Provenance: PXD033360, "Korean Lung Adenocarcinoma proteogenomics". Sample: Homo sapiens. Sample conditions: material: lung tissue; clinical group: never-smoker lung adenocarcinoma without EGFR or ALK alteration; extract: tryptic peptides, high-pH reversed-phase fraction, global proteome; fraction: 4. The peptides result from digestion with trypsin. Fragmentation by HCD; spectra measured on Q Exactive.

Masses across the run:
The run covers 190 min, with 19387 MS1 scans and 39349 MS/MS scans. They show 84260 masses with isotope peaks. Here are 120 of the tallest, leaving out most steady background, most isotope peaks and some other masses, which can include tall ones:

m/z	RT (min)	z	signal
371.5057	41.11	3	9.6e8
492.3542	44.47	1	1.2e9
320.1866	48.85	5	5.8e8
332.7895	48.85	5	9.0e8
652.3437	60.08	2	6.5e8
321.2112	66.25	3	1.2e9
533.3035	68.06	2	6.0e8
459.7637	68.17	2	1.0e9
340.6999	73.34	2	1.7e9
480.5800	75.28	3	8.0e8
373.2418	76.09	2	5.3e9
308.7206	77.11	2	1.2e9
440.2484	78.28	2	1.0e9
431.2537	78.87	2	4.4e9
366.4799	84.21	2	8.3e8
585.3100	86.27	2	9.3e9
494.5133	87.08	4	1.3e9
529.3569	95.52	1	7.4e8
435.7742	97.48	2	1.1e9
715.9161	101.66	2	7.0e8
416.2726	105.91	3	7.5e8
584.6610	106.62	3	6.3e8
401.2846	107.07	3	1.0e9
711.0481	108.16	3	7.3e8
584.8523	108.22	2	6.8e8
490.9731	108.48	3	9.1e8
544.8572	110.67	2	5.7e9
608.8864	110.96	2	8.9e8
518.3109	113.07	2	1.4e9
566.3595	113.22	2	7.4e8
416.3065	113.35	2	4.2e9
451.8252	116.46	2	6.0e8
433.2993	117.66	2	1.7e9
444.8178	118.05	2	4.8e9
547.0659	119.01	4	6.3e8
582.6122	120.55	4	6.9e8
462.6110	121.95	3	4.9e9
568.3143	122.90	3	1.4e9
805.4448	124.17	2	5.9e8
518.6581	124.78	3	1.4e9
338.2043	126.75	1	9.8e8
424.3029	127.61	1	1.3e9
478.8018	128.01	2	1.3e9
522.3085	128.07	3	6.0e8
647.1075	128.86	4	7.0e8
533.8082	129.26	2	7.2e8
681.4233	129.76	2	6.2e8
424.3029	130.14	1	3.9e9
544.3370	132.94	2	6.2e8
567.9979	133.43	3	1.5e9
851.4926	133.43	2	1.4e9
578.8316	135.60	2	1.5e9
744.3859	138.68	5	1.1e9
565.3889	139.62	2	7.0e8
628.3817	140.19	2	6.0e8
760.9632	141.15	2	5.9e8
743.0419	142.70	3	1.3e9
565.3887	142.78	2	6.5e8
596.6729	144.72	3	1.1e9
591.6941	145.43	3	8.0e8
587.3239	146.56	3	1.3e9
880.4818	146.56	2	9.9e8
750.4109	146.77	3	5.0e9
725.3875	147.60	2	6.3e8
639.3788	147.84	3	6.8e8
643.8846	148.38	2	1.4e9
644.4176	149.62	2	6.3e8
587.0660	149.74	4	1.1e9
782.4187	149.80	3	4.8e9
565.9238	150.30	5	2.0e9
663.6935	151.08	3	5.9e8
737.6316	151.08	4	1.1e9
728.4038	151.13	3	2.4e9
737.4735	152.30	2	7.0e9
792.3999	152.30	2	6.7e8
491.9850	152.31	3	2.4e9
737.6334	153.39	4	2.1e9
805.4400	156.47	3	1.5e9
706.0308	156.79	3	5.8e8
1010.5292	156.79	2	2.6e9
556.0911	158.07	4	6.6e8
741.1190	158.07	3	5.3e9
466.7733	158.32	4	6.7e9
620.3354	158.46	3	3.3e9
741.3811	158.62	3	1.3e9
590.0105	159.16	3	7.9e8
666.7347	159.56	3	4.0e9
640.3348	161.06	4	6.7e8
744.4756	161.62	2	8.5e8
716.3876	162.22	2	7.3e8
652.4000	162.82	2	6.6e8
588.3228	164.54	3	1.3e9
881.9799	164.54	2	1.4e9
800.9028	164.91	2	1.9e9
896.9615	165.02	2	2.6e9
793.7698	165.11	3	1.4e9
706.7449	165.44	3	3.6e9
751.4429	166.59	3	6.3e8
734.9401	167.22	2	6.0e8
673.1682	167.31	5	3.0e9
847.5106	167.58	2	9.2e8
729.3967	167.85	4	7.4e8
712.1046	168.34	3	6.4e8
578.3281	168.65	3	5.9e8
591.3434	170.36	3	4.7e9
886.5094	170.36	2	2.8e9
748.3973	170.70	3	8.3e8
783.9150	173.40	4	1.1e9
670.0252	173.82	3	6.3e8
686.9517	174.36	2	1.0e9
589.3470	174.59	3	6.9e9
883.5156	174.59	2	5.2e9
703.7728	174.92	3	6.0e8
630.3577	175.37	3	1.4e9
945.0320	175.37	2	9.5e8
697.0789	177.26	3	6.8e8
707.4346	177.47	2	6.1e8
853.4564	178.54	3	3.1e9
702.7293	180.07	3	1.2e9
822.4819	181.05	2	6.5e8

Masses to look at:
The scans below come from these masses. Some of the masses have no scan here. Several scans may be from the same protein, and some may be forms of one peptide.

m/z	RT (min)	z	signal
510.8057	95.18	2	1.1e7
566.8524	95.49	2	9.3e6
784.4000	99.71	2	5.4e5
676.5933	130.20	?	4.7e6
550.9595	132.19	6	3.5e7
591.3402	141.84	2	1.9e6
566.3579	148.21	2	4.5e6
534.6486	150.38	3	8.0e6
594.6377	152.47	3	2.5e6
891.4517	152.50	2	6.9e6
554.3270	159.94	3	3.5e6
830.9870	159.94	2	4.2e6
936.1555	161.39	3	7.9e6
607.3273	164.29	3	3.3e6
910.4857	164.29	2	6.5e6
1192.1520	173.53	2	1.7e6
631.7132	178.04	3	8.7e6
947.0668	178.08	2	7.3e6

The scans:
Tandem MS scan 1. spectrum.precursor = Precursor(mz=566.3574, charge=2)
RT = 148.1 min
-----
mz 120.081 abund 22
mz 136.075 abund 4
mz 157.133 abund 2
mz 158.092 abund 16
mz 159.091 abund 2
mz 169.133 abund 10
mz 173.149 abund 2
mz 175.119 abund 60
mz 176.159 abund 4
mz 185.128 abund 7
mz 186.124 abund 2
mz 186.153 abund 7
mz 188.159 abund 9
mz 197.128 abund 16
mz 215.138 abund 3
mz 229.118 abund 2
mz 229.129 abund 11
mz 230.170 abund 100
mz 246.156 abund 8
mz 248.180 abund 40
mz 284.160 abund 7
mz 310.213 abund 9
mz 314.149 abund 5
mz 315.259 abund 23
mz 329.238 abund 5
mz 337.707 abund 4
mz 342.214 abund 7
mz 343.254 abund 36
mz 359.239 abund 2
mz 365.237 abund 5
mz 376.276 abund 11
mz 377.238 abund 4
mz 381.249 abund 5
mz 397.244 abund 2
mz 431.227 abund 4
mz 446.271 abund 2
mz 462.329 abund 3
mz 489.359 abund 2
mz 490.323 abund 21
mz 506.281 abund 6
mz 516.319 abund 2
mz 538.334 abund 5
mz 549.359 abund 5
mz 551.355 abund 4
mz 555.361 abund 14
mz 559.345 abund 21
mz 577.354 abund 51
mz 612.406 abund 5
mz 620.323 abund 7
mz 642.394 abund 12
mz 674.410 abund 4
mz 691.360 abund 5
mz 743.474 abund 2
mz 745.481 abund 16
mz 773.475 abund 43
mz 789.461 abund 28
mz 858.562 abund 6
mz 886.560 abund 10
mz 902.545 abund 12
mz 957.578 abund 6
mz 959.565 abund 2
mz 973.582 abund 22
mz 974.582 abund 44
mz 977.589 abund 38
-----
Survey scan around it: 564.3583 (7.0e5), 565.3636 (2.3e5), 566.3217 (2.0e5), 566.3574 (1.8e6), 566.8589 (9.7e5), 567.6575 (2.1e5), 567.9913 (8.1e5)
Match: [TMT6plex]-LFSPVIAR
Confidence: 0.99
Not ruled out: none in contention
Labelled peaks:
230.170 cleaved tag
175.119 y1
577.354 b3
773.475 b5
343.254 b1
789.461 y7
315.259 a1
120.081 imm(F)
490.323 b2
559.345 b3-H2O
197.128 internal PV
745.481 a5
158.092 y1-NH3
555.361 y5
642.394 y6
229.129 y2-NH3
886.560 b6
169.133 internal PV-CO
310.213 internal PVI
246.156 y2
284.160 internal SPV
342.214 y3-NH3
185.128 internal IA
858.562 a6
549.359 a3
381.249 internal PVIA
538.334 y5-NH3
431.227 internal FSPV
674.410 b4
462.329 a2
359.239 y3
157.133 internal IA-CO
397.244 internal SPVI

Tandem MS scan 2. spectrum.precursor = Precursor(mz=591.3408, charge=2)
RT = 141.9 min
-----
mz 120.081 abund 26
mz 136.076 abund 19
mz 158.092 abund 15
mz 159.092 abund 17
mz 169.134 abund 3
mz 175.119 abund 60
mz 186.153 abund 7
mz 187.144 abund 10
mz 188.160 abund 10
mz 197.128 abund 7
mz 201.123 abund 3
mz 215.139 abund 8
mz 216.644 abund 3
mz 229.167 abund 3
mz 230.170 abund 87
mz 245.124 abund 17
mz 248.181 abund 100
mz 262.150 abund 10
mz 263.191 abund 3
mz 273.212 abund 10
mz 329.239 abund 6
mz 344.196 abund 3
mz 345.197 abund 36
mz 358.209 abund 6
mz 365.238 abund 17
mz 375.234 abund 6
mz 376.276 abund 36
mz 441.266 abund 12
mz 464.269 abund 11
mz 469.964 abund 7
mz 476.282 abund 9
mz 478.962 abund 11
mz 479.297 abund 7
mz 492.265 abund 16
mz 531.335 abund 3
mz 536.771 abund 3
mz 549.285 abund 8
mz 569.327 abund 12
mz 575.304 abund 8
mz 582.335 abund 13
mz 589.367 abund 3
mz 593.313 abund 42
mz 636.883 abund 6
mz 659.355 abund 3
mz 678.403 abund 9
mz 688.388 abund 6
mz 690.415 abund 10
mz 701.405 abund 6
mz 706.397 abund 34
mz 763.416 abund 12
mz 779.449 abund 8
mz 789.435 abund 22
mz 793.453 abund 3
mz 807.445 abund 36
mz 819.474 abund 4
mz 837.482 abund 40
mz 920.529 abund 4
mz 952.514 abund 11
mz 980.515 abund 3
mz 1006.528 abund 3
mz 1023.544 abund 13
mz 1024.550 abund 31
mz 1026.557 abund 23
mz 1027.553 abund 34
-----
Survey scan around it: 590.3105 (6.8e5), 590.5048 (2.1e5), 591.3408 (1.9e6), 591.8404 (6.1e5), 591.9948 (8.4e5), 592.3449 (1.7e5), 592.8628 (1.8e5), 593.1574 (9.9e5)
Match: [TMT6plex]-DFTLTISR
Confidence: 0.99
Not ruled out: none in contention
Labelled peaks:
230.170 cleaved tag
175.119 y1
593.313 b3
837.482 y7
807.445 b5
345.197 b1
706.397 b4
120.081 imm(F)
789.435 b5-H2O
245.124 y2-NH3
492.265 b2
158.092 y1-NH3
582.335 precursor-H2O 2+
464.269 a2
187.144 internal TL-CO
262.150 y2
690.415 y6
476.282 y4
678.403 a4
779.449 a5
575.304 b3-H2O
215.139 internal TL
197.128 internal TL-H2O
375.234 y3
358.209 y3-NH3
688.388 b4-H2O
819.474 y7-H2O
920.529 b6
201.123 internal IS
589.367 y5

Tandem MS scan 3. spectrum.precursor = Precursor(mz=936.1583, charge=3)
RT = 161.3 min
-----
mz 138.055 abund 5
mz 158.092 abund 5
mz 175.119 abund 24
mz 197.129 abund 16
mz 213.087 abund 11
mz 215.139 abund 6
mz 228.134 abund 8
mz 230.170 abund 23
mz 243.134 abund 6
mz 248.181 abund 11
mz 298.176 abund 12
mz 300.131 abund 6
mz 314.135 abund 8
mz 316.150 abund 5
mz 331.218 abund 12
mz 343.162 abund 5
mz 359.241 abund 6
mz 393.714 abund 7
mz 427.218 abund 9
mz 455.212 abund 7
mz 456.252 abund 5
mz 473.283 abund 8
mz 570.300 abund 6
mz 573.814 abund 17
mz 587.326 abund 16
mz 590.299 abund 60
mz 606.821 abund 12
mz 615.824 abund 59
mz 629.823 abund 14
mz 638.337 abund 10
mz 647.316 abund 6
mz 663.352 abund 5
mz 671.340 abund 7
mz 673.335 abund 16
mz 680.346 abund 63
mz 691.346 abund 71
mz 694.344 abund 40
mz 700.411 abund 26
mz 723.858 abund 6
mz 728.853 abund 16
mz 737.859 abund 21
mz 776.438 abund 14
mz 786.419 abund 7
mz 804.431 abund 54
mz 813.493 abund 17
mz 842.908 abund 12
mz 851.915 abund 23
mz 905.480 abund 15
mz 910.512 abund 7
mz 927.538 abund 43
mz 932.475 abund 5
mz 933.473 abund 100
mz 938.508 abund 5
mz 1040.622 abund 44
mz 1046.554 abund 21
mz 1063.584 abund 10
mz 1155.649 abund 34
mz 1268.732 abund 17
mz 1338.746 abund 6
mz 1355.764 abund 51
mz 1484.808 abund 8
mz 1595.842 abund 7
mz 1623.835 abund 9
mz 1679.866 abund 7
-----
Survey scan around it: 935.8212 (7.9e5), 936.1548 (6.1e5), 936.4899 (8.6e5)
Match: [TMT6plex]-TSGDTLELM[Oxidation]EESLDINLLNNAIR
Confidence: 0.90
Not ruled out: none in contention
Labelled peaks:
933.473 b7
691.346 b5
590.299 b4
804.431 b6
1355.764 y12
1040.622 y9
927.538 y8
1155.649 y10
700.411 y6
175.119 y1
230.170 cleaved tag
1046.554 b8
1268.732 y11
813.493 y7
587.326 y5
673.335 b5-H2O
197.129 internal TL-H2O
905.480 a7
776.438 a6
331.218 b1
228.134 internal IN
1484.808 y13
473.283 y4
786.419 b6-H2O
1595.842 y14-H2O
910.512 y8-NH3
1338.746 y12-NH3
215.139 internal TL
300.131 internal NNA
359.241 y3
243.134 internal LE
570.300 y5-NH3
456.252 y4-NH3
316.150 internal SLD
663.352 a5
343.162 internal DIN
158.092 y1-NH3

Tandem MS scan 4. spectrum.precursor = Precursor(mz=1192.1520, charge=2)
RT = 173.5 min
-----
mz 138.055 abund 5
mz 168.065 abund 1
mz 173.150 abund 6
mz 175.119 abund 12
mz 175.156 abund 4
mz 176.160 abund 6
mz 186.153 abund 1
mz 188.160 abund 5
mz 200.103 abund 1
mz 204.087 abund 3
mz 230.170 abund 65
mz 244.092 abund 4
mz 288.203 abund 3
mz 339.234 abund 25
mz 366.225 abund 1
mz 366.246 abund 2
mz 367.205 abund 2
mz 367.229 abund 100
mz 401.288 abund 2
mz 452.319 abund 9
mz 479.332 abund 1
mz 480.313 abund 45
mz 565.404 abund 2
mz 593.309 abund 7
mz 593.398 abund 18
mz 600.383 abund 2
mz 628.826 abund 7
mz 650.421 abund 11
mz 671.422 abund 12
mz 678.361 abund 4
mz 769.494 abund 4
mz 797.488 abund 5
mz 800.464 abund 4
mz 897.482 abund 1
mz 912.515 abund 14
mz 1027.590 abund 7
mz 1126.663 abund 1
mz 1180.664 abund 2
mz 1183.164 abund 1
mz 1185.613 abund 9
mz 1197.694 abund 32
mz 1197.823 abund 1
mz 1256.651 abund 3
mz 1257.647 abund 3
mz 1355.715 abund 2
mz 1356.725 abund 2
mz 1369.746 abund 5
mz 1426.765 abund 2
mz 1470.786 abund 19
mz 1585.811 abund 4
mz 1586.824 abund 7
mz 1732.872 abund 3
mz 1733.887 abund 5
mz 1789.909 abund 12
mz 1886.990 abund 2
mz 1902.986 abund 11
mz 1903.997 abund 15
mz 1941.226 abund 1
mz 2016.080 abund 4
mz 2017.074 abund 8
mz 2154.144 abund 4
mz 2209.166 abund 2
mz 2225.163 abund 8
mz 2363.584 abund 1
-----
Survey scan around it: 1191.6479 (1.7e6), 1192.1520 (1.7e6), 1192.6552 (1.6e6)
Match: [TMT6plex]-HILGFDTGDAVLNEAAQILR isolated at M+1
Confidence: 0.99
Not ruled out: none in contention
Labelled peaks:
367.229 b1
230.170 cleaved tag
480.313 b2
1197.694 y11
339.234 a1
1470.786 y14
593.398 b3
1903.997 y18 isotope
912.515 b6
1789.909 y17
175.119 y1
671.422 y6
650.421 b4
1902.986 y18
1185.613 b9
452.319 a2
2017.074 y19 isotope
1027.590 y9
628.826 b10 2+
1586.824 y15 isotope
797.488 b5
1369.746 y13
1733.887 y16 isotope
678.361 b11 2+
769.494 a5
800.464 y7
2016.080 y19
1585.811 y15
244.092 internal NE
1257.647 b10 isotope
1256.651 b10
288.203 y2
1732.872 y16
1356.725 b11 isotope
1355.715 b11
600.383 y5
565.404 a3
401.288 y3
1180.664 y11-NH3
200.103 internal AQ
897.482 y8-NH3
1126.663 y10

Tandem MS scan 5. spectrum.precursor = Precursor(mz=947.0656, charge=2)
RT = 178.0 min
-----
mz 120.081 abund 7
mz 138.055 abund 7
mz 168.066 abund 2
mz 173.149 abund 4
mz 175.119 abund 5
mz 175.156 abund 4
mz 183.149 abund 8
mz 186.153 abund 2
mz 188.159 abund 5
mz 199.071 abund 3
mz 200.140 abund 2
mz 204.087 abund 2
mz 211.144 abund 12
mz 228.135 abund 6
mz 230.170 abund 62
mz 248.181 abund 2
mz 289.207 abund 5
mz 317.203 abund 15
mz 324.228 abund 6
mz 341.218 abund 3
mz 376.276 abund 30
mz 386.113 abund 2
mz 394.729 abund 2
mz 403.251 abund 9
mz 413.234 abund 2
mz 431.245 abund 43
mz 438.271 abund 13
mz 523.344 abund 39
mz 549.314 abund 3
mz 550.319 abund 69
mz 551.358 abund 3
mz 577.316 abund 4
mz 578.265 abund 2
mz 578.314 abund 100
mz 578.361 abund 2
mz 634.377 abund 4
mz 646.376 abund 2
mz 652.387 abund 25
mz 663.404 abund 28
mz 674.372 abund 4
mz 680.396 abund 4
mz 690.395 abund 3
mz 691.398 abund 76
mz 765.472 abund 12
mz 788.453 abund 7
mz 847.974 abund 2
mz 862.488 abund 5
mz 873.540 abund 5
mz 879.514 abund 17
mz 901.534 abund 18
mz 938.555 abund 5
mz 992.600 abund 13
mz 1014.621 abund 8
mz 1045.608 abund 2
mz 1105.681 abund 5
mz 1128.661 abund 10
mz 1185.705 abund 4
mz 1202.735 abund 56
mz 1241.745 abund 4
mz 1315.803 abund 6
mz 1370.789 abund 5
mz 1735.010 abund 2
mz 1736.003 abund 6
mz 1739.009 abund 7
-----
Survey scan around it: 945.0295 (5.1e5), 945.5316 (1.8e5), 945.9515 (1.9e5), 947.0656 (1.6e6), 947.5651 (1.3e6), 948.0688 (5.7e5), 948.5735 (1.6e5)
Match: [TMT6plex]-SNFLPLLNIEFK[TMT6plex]
Confidence: 0.99
Not ruled out: none in contention
Labelled peaks:
578.314 b3
691.398 b4
550.319 a3
230.170 cleaved tag
1202.735 y8
431.245 b2
523.344 y2
376.276 y1
663.404 a4
652.387 y3
901.534 b6
879.514 y5
317.203 b1
438.271 internal PLLN
992.600 y6
765.472 y4
211.144 internal LP
1128.661 b8
403.251 a2
1014.621 b7
183.149 internal LP-CO
120.081 imm(F)
788.453 b5
324.228 internal LPL
228.135 internal LN
289.207 a1
862.488 y5-NH3
1370.789 b10
938.555 precursor-NH3 2+
1105.681 y7
873.540 a6
634.377 y3-H2O
1185.705 y8-NH3
1241.745 b9
680.396 internal PLLNIE
674.372 b4-NH3
551.358 internal PLLNI
341.218 internal LLN
413.234 b2-H2O
200.140 internal LN-CO

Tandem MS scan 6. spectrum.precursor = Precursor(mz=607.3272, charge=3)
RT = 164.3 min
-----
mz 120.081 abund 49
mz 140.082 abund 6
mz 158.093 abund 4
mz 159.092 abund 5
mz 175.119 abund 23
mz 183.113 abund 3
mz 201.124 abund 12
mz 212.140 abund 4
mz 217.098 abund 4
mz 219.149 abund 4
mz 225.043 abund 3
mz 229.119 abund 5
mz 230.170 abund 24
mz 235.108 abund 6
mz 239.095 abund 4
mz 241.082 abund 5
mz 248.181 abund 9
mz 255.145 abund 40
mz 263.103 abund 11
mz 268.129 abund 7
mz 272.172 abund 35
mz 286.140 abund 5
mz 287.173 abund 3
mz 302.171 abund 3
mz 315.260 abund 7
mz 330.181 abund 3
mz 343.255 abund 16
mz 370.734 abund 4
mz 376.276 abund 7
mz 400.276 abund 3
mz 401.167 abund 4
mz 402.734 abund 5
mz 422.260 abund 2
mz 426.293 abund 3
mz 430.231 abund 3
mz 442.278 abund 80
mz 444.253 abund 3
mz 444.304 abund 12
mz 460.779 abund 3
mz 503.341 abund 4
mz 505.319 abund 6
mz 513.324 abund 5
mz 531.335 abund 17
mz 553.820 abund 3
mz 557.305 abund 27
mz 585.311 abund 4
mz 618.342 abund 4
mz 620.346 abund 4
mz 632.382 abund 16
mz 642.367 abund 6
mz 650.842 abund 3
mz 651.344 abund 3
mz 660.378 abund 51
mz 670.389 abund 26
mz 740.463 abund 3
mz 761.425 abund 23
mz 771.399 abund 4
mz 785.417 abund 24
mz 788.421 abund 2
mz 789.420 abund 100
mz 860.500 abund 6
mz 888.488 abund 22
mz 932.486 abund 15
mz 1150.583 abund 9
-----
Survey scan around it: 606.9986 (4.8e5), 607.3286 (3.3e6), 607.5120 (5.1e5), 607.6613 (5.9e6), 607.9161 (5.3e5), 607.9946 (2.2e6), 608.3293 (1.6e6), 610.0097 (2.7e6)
Match: [TMT6plex]-LTSEEVFDLDGIPR
Confidence: 0.99
Not ruled out: none in contention
Labelled peaks:
789.420 b5
442.278 y4
660.378 b4
120.081 imm(F)
255.145 y2-NH3
272.172 y2
557.305 y5
670.389 y6
785.417 y7
230.170 cleaved tag
761.425 a5
175.119 y1
888.488 b6
531.335 b3
343.255 b1
632.382 a4
932.486 y8
201.124 internal EV-CO
444.304 b2
263.103 internal FD
1150.583 b8
315.260 a1
642.367 b4-H2O
860.500 a6
235.108 internal FD-CO
229.119 internal EV
513.324 b3-H2O
286.140 internal LDG
158.093 y1-NH3
401.167 internal DLDG
503.341 a3
426.293 b2-H2O

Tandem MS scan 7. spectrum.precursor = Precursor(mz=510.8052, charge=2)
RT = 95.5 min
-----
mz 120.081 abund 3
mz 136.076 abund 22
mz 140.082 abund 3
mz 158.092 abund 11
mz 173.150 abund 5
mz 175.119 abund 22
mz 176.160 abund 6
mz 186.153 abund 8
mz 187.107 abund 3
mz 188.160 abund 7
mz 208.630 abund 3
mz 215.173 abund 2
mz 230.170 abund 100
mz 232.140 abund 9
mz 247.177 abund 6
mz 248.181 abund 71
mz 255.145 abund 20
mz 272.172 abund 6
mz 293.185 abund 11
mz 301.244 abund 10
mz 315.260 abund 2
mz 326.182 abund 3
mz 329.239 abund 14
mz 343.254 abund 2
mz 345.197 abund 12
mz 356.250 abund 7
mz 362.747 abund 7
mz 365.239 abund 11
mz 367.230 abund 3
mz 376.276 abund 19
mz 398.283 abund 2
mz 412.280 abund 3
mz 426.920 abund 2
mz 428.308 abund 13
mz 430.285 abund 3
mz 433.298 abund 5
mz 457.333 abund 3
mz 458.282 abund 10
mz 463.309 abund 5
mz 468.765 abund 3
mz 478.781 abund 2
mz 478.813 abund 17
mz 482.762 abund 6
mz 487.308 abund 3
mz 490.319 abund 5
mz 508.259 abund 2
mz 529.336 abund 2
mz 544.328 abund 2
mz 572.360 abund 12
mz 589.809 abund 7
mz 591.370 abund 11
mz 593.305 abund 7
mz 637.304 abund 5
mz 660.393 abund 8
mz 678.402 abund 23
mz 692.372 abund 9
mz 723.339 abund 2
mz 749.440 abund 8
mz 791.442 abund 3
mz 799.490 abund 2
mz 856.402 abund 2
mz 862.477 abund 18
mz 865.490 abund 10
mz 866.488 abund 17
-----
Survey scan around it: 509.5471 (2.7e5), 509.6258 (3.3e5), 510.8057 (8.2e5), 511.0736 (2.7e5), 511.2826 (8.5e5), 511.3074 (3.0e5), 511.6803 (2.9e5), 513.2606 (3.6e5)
Match: [TMT6plex]-VVYSAPR
Confidence: 0.99
Not ruled out: none in contention
Labelled peaks:
230.170 cleaved tag
678.402 b4
136.076 imm(Y)
175.119 y1
255.145 y2-NH3
329.239 b1
428.308 b2
591.370 b3
158.092 y1-NH3
301.244 a1
692.372 y6
749.440 b5
660.393 b4-H2O
593.305 y5
272.172 y2
326.182 y3-NH3

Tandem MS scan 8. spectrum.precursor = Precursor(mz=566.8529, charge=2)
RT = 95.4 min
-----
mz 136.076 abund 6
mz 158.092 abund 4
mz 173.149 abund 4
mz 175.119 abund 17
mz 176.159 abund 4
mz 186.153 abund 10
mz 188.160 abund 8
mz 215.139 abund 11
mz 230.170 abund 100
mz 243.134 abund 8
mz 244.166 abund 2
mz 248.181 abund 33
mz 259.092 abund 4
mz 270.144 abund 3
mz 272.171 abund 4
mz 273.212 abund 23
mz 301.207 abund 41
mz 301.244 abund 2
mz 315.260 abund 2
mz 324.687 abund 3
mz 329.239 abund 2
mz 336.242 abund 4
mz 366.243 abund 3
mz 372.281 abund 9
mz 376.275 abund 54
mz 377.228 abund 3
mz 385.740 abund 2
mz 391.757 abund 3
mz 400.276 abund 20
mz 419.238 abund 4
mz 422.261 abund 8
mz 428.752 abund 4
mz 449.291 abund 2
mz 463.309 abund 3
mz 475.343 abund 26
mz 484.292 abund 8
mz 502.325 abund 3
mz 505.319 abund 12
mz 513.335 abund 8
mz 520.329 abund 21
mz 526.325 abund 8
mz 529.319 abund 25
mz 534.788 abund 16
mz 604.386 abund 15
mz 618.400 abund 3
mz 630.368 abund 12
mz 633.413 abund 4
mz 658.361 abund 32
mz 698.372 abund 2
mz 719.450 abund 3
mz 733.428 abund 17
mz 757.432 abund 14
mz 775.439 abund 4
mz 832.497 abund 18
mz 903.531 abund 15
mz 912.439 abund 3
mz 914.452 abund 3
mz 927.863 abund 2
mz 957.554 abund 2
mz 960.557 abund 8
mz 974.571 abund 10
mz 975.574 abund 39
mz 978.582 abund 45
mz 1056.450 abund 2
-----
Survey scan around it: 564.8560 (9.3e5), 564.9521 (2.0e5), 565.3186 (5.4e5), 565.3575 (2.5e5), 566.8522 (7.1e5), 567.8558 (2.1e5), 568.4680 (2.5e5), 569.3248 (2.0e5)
Match: no peptide assigned

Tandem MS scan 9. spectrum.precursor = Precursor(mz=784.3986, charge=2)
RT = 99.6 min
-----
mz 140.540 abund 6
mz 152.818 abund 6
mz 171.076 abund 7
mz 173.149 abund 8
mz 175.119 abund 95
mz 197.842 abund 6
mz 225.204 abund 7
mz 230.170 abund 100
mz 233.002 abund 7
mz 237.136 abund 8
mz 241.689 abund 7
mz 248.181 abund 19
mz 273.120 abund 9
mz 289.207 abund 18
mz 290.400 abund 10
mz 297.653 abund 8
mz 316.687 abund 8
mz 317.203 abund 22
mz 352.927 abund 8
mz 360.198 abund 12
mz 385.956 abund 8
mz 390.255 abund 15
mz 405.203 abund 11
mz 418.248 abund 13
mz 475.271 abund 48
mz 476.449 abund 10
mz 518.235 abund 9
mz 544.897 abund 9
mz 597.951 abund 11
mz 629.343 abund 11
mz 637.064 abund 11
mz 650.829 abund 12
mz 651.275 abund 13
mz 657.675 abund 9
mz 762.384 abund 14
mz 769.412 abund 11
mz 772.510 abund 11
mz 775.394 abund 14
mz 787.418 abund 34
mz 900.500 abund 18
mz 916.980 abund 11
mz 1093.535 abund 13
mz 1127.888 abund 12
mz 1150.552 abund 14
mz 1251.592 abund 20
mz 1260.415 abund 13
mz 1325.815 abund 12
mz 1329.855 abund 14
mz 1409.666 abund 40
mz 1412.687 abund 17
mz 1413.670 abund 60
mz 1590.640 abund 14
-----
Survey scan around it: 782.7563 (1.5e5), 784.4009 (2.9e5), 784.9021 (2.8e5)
Match: [TMT6plex]-STGPGASLGTGYDR
Confidence: 0.99
Not ruled out: none in contention
Labelled peaks:
230.170 cleaved tag
175.119 y1
475.271 b3
787.418 b7
317.203 b1
1251.592 y13
289.207 a1
900.500 b8
390.255 a2
775.394 precursor-H2O 2+
1150.552 y12
418.248 b2
651.275 y6-NH3
1093.535 y11
629.343 b5
769.412 b7-H2O
273.120 y2-NH3

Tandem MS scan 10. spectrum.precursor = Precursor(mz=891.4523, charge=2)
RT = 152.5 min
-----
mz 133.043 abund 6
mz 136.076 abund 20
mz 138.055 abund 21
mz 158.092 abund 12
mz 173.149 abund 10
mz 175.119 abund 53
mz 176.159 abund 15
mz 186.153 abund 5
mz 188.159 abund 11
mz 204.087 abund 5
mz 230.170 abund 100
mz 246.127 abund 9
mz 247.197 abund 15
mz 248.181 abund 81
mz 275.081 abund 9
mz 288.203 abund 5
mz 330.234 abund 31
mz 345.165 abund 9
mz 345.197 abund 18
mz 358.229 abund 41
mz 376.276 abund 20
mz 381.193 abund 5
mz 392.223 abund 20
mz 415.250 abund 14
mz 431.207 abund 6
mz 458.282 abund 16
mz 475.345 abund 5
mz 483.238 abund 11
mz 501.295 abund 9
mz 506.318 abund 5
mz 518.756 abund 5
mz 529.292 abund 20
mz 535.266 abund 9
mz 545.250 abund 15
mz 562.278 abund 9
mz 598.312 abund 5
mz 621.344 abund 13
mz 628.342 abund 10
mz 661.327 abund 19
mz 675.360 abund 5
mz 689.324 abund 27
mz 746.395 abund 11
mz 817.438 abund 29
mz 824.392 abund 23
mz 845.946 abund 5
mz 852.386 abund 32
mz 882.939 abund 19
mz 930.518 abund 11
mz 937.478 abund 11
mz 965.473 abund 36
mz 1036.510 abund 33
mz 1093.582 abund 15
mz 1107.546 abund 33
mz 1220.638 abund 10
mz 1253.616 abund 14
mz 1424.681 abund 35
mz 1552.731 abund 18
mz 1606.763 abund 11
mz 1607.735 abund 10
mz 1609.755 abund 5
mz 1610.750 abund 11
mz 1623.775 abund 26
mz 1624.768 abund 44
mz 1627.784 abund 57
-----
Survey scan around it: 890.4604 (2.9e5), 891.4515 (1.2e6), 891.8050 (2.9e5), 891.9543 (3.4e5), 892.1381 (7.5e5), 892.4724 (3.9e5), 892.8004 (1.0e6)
Match: [TMT6plex]-QGNC[Carbamidomethyl]YLAALNC[Carbamidomethyl]LR
Confidence: 0.99
Not ruled out: none in contention
Labelled peaks:
230.170 cleaved tag
175.119 y1
358.229 b1
965.473 b6
1424.681 y12
1107.546 b8
1036.510 b7
852.386 b5
330.234 a1
817.438 y7
689.324 b4
824.392 a5
136.076 imm(Y)
529.292 b3
882.939 precursor-NH3 2+
661.327 a4
1093.582 y9
545.250 y4-NH3
1253.616 y10
415.250 b2
158.092 y1-NH3
746.395 y6
930.518 y8
937.478 a6
1220.638 b9
562.278 y4
275.081 internal NC[Carbamidomethyl]
501.295 a3
133.043 imm(C(cam))
431.207 y3-NH3
675.360 y5
288.203 y2

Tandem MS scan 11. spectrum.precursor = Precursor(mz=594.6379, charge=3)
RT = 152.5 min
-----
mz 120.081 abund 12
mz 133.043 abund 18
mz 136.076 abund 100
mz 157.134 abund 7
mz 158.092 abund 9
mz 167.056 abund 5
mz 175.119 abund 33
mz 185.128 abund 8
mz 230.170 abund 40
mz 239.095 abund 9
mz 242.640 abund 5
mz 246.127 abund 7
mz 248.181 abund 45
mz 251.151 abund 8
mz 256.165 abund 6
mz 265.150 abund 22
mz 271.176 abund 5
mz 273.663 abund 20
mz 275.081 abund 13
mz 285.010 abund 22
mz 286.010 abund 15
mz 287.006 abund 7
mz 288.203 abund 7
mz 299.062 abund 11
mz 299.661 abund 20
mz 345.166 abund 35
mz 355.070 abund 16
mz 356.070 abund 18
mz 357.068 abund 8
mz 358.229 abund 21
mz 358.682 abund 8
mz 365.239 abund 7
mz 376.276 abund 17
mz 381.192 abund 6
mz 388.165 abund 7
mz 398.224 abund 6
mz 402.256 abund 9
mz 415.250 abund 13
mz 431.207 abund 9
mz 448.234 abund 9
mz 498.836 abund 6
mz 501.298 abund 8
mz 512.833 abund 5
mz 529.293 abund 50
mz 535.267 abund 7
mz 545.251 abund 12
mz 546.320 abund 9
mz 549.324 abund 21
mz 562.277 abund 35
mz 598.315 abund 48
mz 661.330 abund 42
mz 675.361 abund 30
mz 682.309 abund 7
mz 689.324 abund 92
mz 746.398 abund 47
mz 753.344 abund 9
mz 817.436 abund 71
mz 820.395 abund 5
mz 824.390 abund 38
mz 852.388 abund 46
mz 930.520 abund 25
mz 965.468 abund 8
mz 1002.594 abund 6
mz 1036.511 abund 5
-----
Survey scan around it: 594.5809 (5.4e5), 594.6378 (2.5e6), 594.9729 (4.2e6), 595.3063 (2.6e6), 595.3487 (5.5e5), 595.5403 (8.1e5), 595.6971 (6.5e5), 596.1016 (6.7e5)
Same neutral mass as scan 10, in a different charge state and at about the same time. Shared peaks include scan 10's b7, y1, y2, y4, y5, y6, y7 and y8.
Match: [TMT6plex]-QGNC[Carbamidomethyl]YLAALNC[Carbamidomethyl]LR
Confidence: 0.99
Not ruled out: none in contention
Labelled peaks:
136.076 imm(Y)
689.324 b4
817.436 y7
529.293 b3
746.398 y6
852.388 b5
661.330 a4
230.170 cleaved tag
824.390 a5
562.277 y4
175.119 y1
675.361 y5
930.520 y8
358.229 b1
133.043 imm(C(cam))
415.250 b2
275.081 internal NC[Carbamidomethyl]
545.251 y4-NH3
431.207 y3-NH3
158.092 y1-NH3
448.234 y3
185.128 internal LA
501.298 a3
965.468 b6
388.165 internal LNC[Carbamidomethyl]
157.134 internal LA-CO
288.203 y2
256.165 internal LAA
398.224 b2-NH3
1036.511 b7
271.176 y2-NH3

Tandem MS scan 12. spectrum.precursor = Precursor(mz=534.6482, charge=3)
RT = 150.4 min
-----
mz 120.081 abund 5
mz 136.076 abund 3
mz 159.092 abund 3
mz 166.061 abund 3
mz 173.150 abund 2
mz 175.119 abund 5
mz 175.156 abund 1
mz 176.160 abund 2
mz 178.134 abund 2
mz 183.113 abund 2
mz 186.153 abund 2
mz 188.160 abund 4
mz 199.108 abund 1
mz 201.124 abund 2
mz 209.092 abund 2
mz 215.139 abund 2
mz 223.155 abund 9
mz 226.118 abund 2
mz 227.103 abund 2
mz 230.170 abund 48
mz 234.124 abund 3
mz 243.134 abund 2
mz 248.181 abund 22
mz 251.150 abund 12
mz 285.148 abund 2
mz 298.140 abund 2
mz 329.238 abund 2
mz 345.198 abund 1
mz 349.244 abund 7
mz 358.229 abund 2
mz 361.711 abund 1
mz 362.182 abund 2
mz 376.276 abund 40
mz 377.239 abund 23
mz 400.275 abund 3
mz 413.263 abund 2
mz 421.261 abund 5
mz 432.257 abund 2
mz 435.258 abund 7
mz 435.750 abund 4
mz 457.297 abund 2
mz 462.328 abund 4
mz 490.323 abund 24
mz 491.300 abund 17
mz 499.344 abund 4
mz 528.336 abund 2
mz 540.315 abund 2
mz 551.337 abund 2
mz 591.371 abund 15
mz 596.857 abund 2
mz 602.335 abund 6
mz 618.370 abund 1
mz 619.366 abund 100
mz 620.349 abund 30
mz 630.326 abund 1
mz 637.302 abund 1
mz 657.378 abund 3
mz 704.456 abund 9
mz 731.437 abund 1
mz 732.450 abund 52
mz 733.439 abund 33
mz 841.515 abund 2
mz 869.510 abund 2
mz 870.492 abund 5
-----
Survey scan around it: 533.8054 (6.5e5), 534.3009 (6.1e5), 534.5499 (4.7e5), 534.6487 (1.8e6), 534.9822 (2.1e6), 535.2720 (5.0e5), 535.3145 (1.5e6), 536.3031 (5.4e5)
Match: [TMT6plex]-FLELHLEDK[TMT6plex]
Confidence: 0.99
Not ruled out: none in contention
Labelled peaks:
619.366 b3
732.450 b4
230.170 cleaved tag
376.276 y1
620.349 y3
490.323 b2
377.239 b1
491.300 y2
591.371 a3
251.150 internal LH
223.155 internal LH-CO
704.456 a4
435.258 b5 2+
349.244 a1
602.335 y3-H2O
870.492 y5
120.081 imm(F)
462.328 a2
435.750 y5 2+
215.139 internal LE-CO
869.510 b5
243.134 internal LE
841.515 a5

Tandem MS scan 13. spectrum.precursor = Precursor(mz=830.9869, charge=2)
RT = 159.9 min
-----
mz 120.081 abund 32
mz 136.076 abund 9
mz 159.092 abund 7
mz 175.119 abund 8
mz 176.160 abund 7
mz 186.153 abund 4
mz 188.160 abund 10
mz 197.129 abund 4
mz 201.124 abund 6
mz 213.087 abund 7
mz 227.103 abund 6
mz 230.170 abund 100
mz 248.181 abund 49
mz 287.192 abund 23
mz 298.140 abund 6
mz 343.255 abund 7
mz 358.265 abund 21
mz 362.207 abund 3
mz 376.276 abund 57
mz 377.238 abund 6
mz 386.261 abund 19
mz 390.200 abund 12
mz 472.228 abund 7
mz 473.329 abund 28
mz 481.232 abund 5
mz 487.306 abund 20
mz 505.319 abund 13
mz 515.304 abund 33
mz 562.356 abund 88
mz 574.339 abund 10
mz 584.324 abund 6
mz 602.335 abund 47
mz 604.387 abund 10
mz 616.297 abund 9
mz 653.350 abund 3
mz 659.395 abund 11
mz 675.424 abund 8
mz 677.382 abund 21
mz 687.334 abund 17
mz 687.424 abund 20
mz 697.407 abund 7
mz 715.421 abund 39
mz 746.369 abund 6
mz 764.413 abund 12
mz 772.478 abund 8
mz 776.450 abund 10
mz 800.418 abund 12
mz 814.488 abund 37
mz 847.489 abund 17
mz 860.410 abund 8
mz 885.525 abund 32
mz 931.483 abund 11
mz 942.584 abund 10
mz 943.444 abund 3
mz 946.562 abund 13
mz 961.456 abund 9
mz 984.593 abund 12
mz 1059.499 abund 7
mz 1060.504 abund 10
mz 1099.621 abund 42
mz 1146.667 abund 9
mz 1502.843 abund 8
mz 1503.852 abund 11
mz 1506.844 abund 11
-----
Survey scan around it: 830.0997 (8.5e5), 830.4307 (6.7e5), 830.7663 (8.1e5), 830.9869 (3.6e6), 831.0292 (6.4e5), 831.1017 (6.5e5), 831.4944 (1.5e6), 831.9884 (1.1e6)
Match: [TMT6plex]-GVESIVAVDWK[TMT6plex]
Confidence: 0.99
Not ruled out: none in contention
Labelled peaks:
230.170 cleaved tag
562.356 y2
376.276 y1
602.335 b4
1099.621 b9
715.421 b5
814.488 b6
515.304 b3
885.525 b7
287.192 b1
358.265 a2
677.382 y3
487.306 a3
687.424 a5
386.261 b2
847.489 y5
946.562 y6
984.593 b8
776.450 y4
574.339 a4
1146.667 y8
697.407 b5-H2O
159.092 imm(W)
584.324 b4-H2O
201.124 internal SI

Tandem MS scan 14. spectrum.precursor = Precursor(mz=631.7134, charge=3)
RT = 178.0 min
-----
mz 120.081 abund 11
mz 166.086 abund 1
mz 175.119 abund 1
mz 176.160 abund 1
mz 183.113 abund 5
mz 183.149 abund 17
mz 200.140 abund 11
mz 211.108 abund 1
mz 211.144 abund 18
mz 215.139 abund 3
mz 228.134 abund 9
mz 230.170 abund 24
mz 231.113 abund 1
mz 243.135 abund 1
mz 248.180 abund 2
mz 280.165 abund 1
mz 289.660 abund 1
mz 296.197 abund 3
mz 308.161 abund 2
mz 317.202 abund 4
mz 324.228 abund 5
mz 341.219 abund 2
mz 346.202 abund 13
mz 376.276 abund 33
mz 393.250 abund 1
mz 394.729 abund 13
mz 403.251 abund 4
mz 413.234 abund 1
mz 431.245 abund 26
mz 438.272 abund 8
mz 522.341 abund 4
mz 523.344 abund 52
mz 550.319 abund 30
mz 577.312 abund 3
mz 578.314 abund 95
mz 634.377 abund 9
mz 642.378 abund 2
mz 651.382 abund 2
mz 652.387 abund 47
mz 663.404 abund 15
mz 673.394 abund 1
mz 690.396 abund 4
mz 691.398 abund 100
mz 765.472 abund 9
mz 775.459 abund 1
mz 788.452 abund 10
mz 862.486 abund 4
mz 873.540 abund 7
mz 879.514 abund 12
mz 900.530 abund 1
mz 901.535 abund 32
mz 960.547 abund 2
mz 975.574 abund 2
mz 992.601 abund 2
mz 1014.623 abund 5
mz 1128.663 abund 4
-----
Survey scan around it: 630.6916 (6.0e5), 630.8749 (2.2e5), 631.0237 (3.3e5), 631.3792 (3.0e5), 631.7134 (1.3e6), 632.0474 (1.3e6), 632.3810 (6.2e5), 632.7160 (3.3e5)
Same neutral mass as scan 5, in a different charge state and at about the same time. Shared peaks include that scan's b7, b8, y1, y2, y3, y4, y5 and y6.
Match: [TMT6plex]-SNFLPLLNIEFK[TMT6plex]
Confidence: 0.99
Not ruled out: none in contention
Labelled peaks:
691.398 b4
578.314 b3
523.344 y2
652.387 y3
376.276 y1
901.535 b6
550.319 a3
431.245 b2
230.170 cleaved tag
211.144 internal LP
183.149 internal LP-CO
663.404 a4
879.514 y5
120.081 imm(F)
200.140 internal LN-CO
788.452 b5
765.472 y4
634.377 y3-H2O
228.134 internal LN
438.272 internal PLLN
873.540 a6
324.228 internal LPL
1014.623 b7
1128.663 b8
317.202 b1
862.486 y5-NH3
403.251 a2
215.139 internal IE-CO
341.219 internal LLN
992.601 y6
975.574 y6-NH3
243.135 internal IE
413.234 b2-H2O
673.394 b4-H2O

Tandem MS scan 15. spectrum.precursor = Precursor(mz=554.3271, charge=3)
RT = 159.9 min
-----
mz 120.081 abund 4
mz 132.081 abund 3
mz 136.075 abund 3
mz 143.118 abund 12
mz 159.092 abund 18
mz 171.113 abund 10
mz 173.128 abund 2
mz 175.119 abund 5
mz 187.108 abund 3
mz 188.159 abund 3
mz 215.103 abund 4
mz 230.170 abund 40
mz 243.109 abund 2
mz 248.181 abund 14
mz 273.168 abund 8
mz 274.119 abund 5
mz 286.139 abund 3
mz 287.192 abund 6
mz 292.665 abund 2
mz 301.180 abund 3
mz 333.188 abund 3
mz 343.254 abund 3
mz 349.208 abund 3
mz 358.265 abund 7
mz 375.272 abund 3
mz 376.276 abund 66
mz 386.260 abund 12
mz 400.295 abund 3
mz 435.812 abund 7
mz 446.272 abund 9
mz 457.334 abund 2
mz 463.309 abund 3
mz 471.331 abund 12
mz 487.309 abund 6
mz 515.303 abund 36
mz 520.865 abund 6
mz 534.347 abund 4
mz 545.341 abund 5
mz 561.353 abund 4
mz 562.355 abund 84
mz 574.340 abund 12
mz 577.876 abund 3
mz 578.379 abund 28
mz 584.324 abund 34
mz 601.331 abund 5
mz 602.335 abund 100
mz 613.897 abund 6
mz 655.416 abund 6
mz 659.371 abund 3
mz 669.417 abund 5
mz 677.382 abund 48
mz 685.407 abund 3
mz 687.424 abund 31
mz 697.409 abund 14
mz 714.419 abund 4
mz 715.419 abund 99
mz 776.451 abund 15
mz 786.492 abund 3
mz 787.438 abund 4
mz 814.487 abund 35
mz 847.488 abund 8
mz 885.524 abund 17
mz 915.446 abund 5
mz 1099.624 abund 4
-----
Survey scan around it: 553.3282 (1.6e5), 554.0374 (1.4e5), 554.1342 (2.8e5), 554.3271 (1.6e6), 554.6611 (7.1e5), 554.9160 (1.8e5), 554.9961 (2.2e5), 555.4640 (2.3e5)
Same neutral mass as scan 13, in a different charge state and at about the same time. Recurring here: that scan's b6, b7, b9, y1, y2, y3, y4 and y5.
Match: [TMT6plex]-GVESIVAVDWK[TMT6plex]
Confidence: 0.99
Not ruled out: none in contention
Labelled peaks:
602.335 b4
715.419 b5
562.355 y2
376.276 y1
677.382 y3
230.170 cleaved tag
515.303 b3
814.487 b6
584.324 b4-H2O
687.424 a5
159.092 imm(W)
885.524 b7
776.451 y4
697.409 b5-H2O
386.260 b2
574.340 a4
143.118 internal VA-CO
171.113 internal VA
847.488 y5
273.168 y2-NH3 2+
358.265 a2
287.192 b1
487.309 a3
1099.624 b9
215.103 internal VD
659.371 y3-H2O
786.492 a6
286.139 internal AVD
187.108 internal VD-CO

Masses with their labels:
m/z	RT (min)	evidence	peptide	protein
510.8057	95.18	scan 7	[TMT6plex]-VVYSAPR	CLDN3
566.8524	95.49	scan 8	unknown	-
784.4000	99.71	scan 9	[TMT6plex]-STGPGASLGTGYDR	CLDN3
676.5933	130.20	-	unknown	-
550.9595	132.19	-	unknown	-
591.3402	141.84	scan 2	[TMT6plex]-DFTLTISR	IGKV3-20 (or a close relative)
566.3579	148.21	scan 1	[TMT6plex]-LFSPVIAR	DENND4C
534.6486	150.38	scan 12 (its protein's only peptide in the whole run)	[TMT6plex]-FLELHLEDK[TMT6plex]	DPH6 (rests on one peptide)
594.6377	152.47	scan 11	[TMT6plex]-QGNC[Carbamidomethyl]YLAALNC[Carbamidomethyl]LR	NUP160
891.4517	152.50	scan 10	[TMT6plex]-QGNC[Carbamidomethyl]YLAALNC[Carbamidomethyl]LR	NUP160
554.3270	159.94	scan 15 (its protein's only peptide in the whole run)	[TMT6plex]-GVESIVAVDWK[TMT6plex]	EIF2D (rests on one peptide)
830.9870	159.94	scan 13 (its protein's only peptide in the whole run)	[TMT6plex]-GVESIVAVDWK[TMT6plex]	EIF2D (rests on one peptide)
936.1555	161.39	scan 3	[TMT6plex]-TSGDTLELM[Oxidation]EESLDINLLNNAIR	NUP160
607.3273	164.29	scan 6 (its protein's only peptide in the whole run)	[TMT6plex]-LTSEEVFDLDGIPR	PPP3CB (rests on one peptide)
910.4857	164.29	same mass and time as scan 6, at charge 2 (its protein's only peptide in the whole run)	[TMT6plex]-LTSEEVFDLDGIPR	PPP3CB (rests on one peptide)
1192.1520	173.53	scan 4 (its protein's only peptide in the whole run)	[TMT6plex]-HILGFDTGDAVLNEAAQILR isolated at M+1	RTRAF (rests on one peptide)
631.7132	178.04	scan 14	[TMT6plex]-SNFLPLLNIEFK[TMT6plex]	DENND4C
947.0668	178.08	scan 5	[TMT6plex]-SNFLPLLNIEFK[TMT6plex]	DENND4C

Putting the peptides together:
- Scans 1, 5 and 14: 2 peptides of DENN domain-containing protein 4C (DENND4C, Q5VZ89). These scans cover residues 1223-1230 and 1527-1538 of its 1909 residues.
- Scans 3, 10 and 11: 2 peptides of Nuclear pore complex protein Nup160 (NUP160, Q12769). These scans cover residues 107-129 and 1121-1133 of its 1436 residues.
- Scans 7 and 9: 2 peptides of Claudin-3 (CLDN3, O15551). These scans cover residues 196-216 of its 220 residues.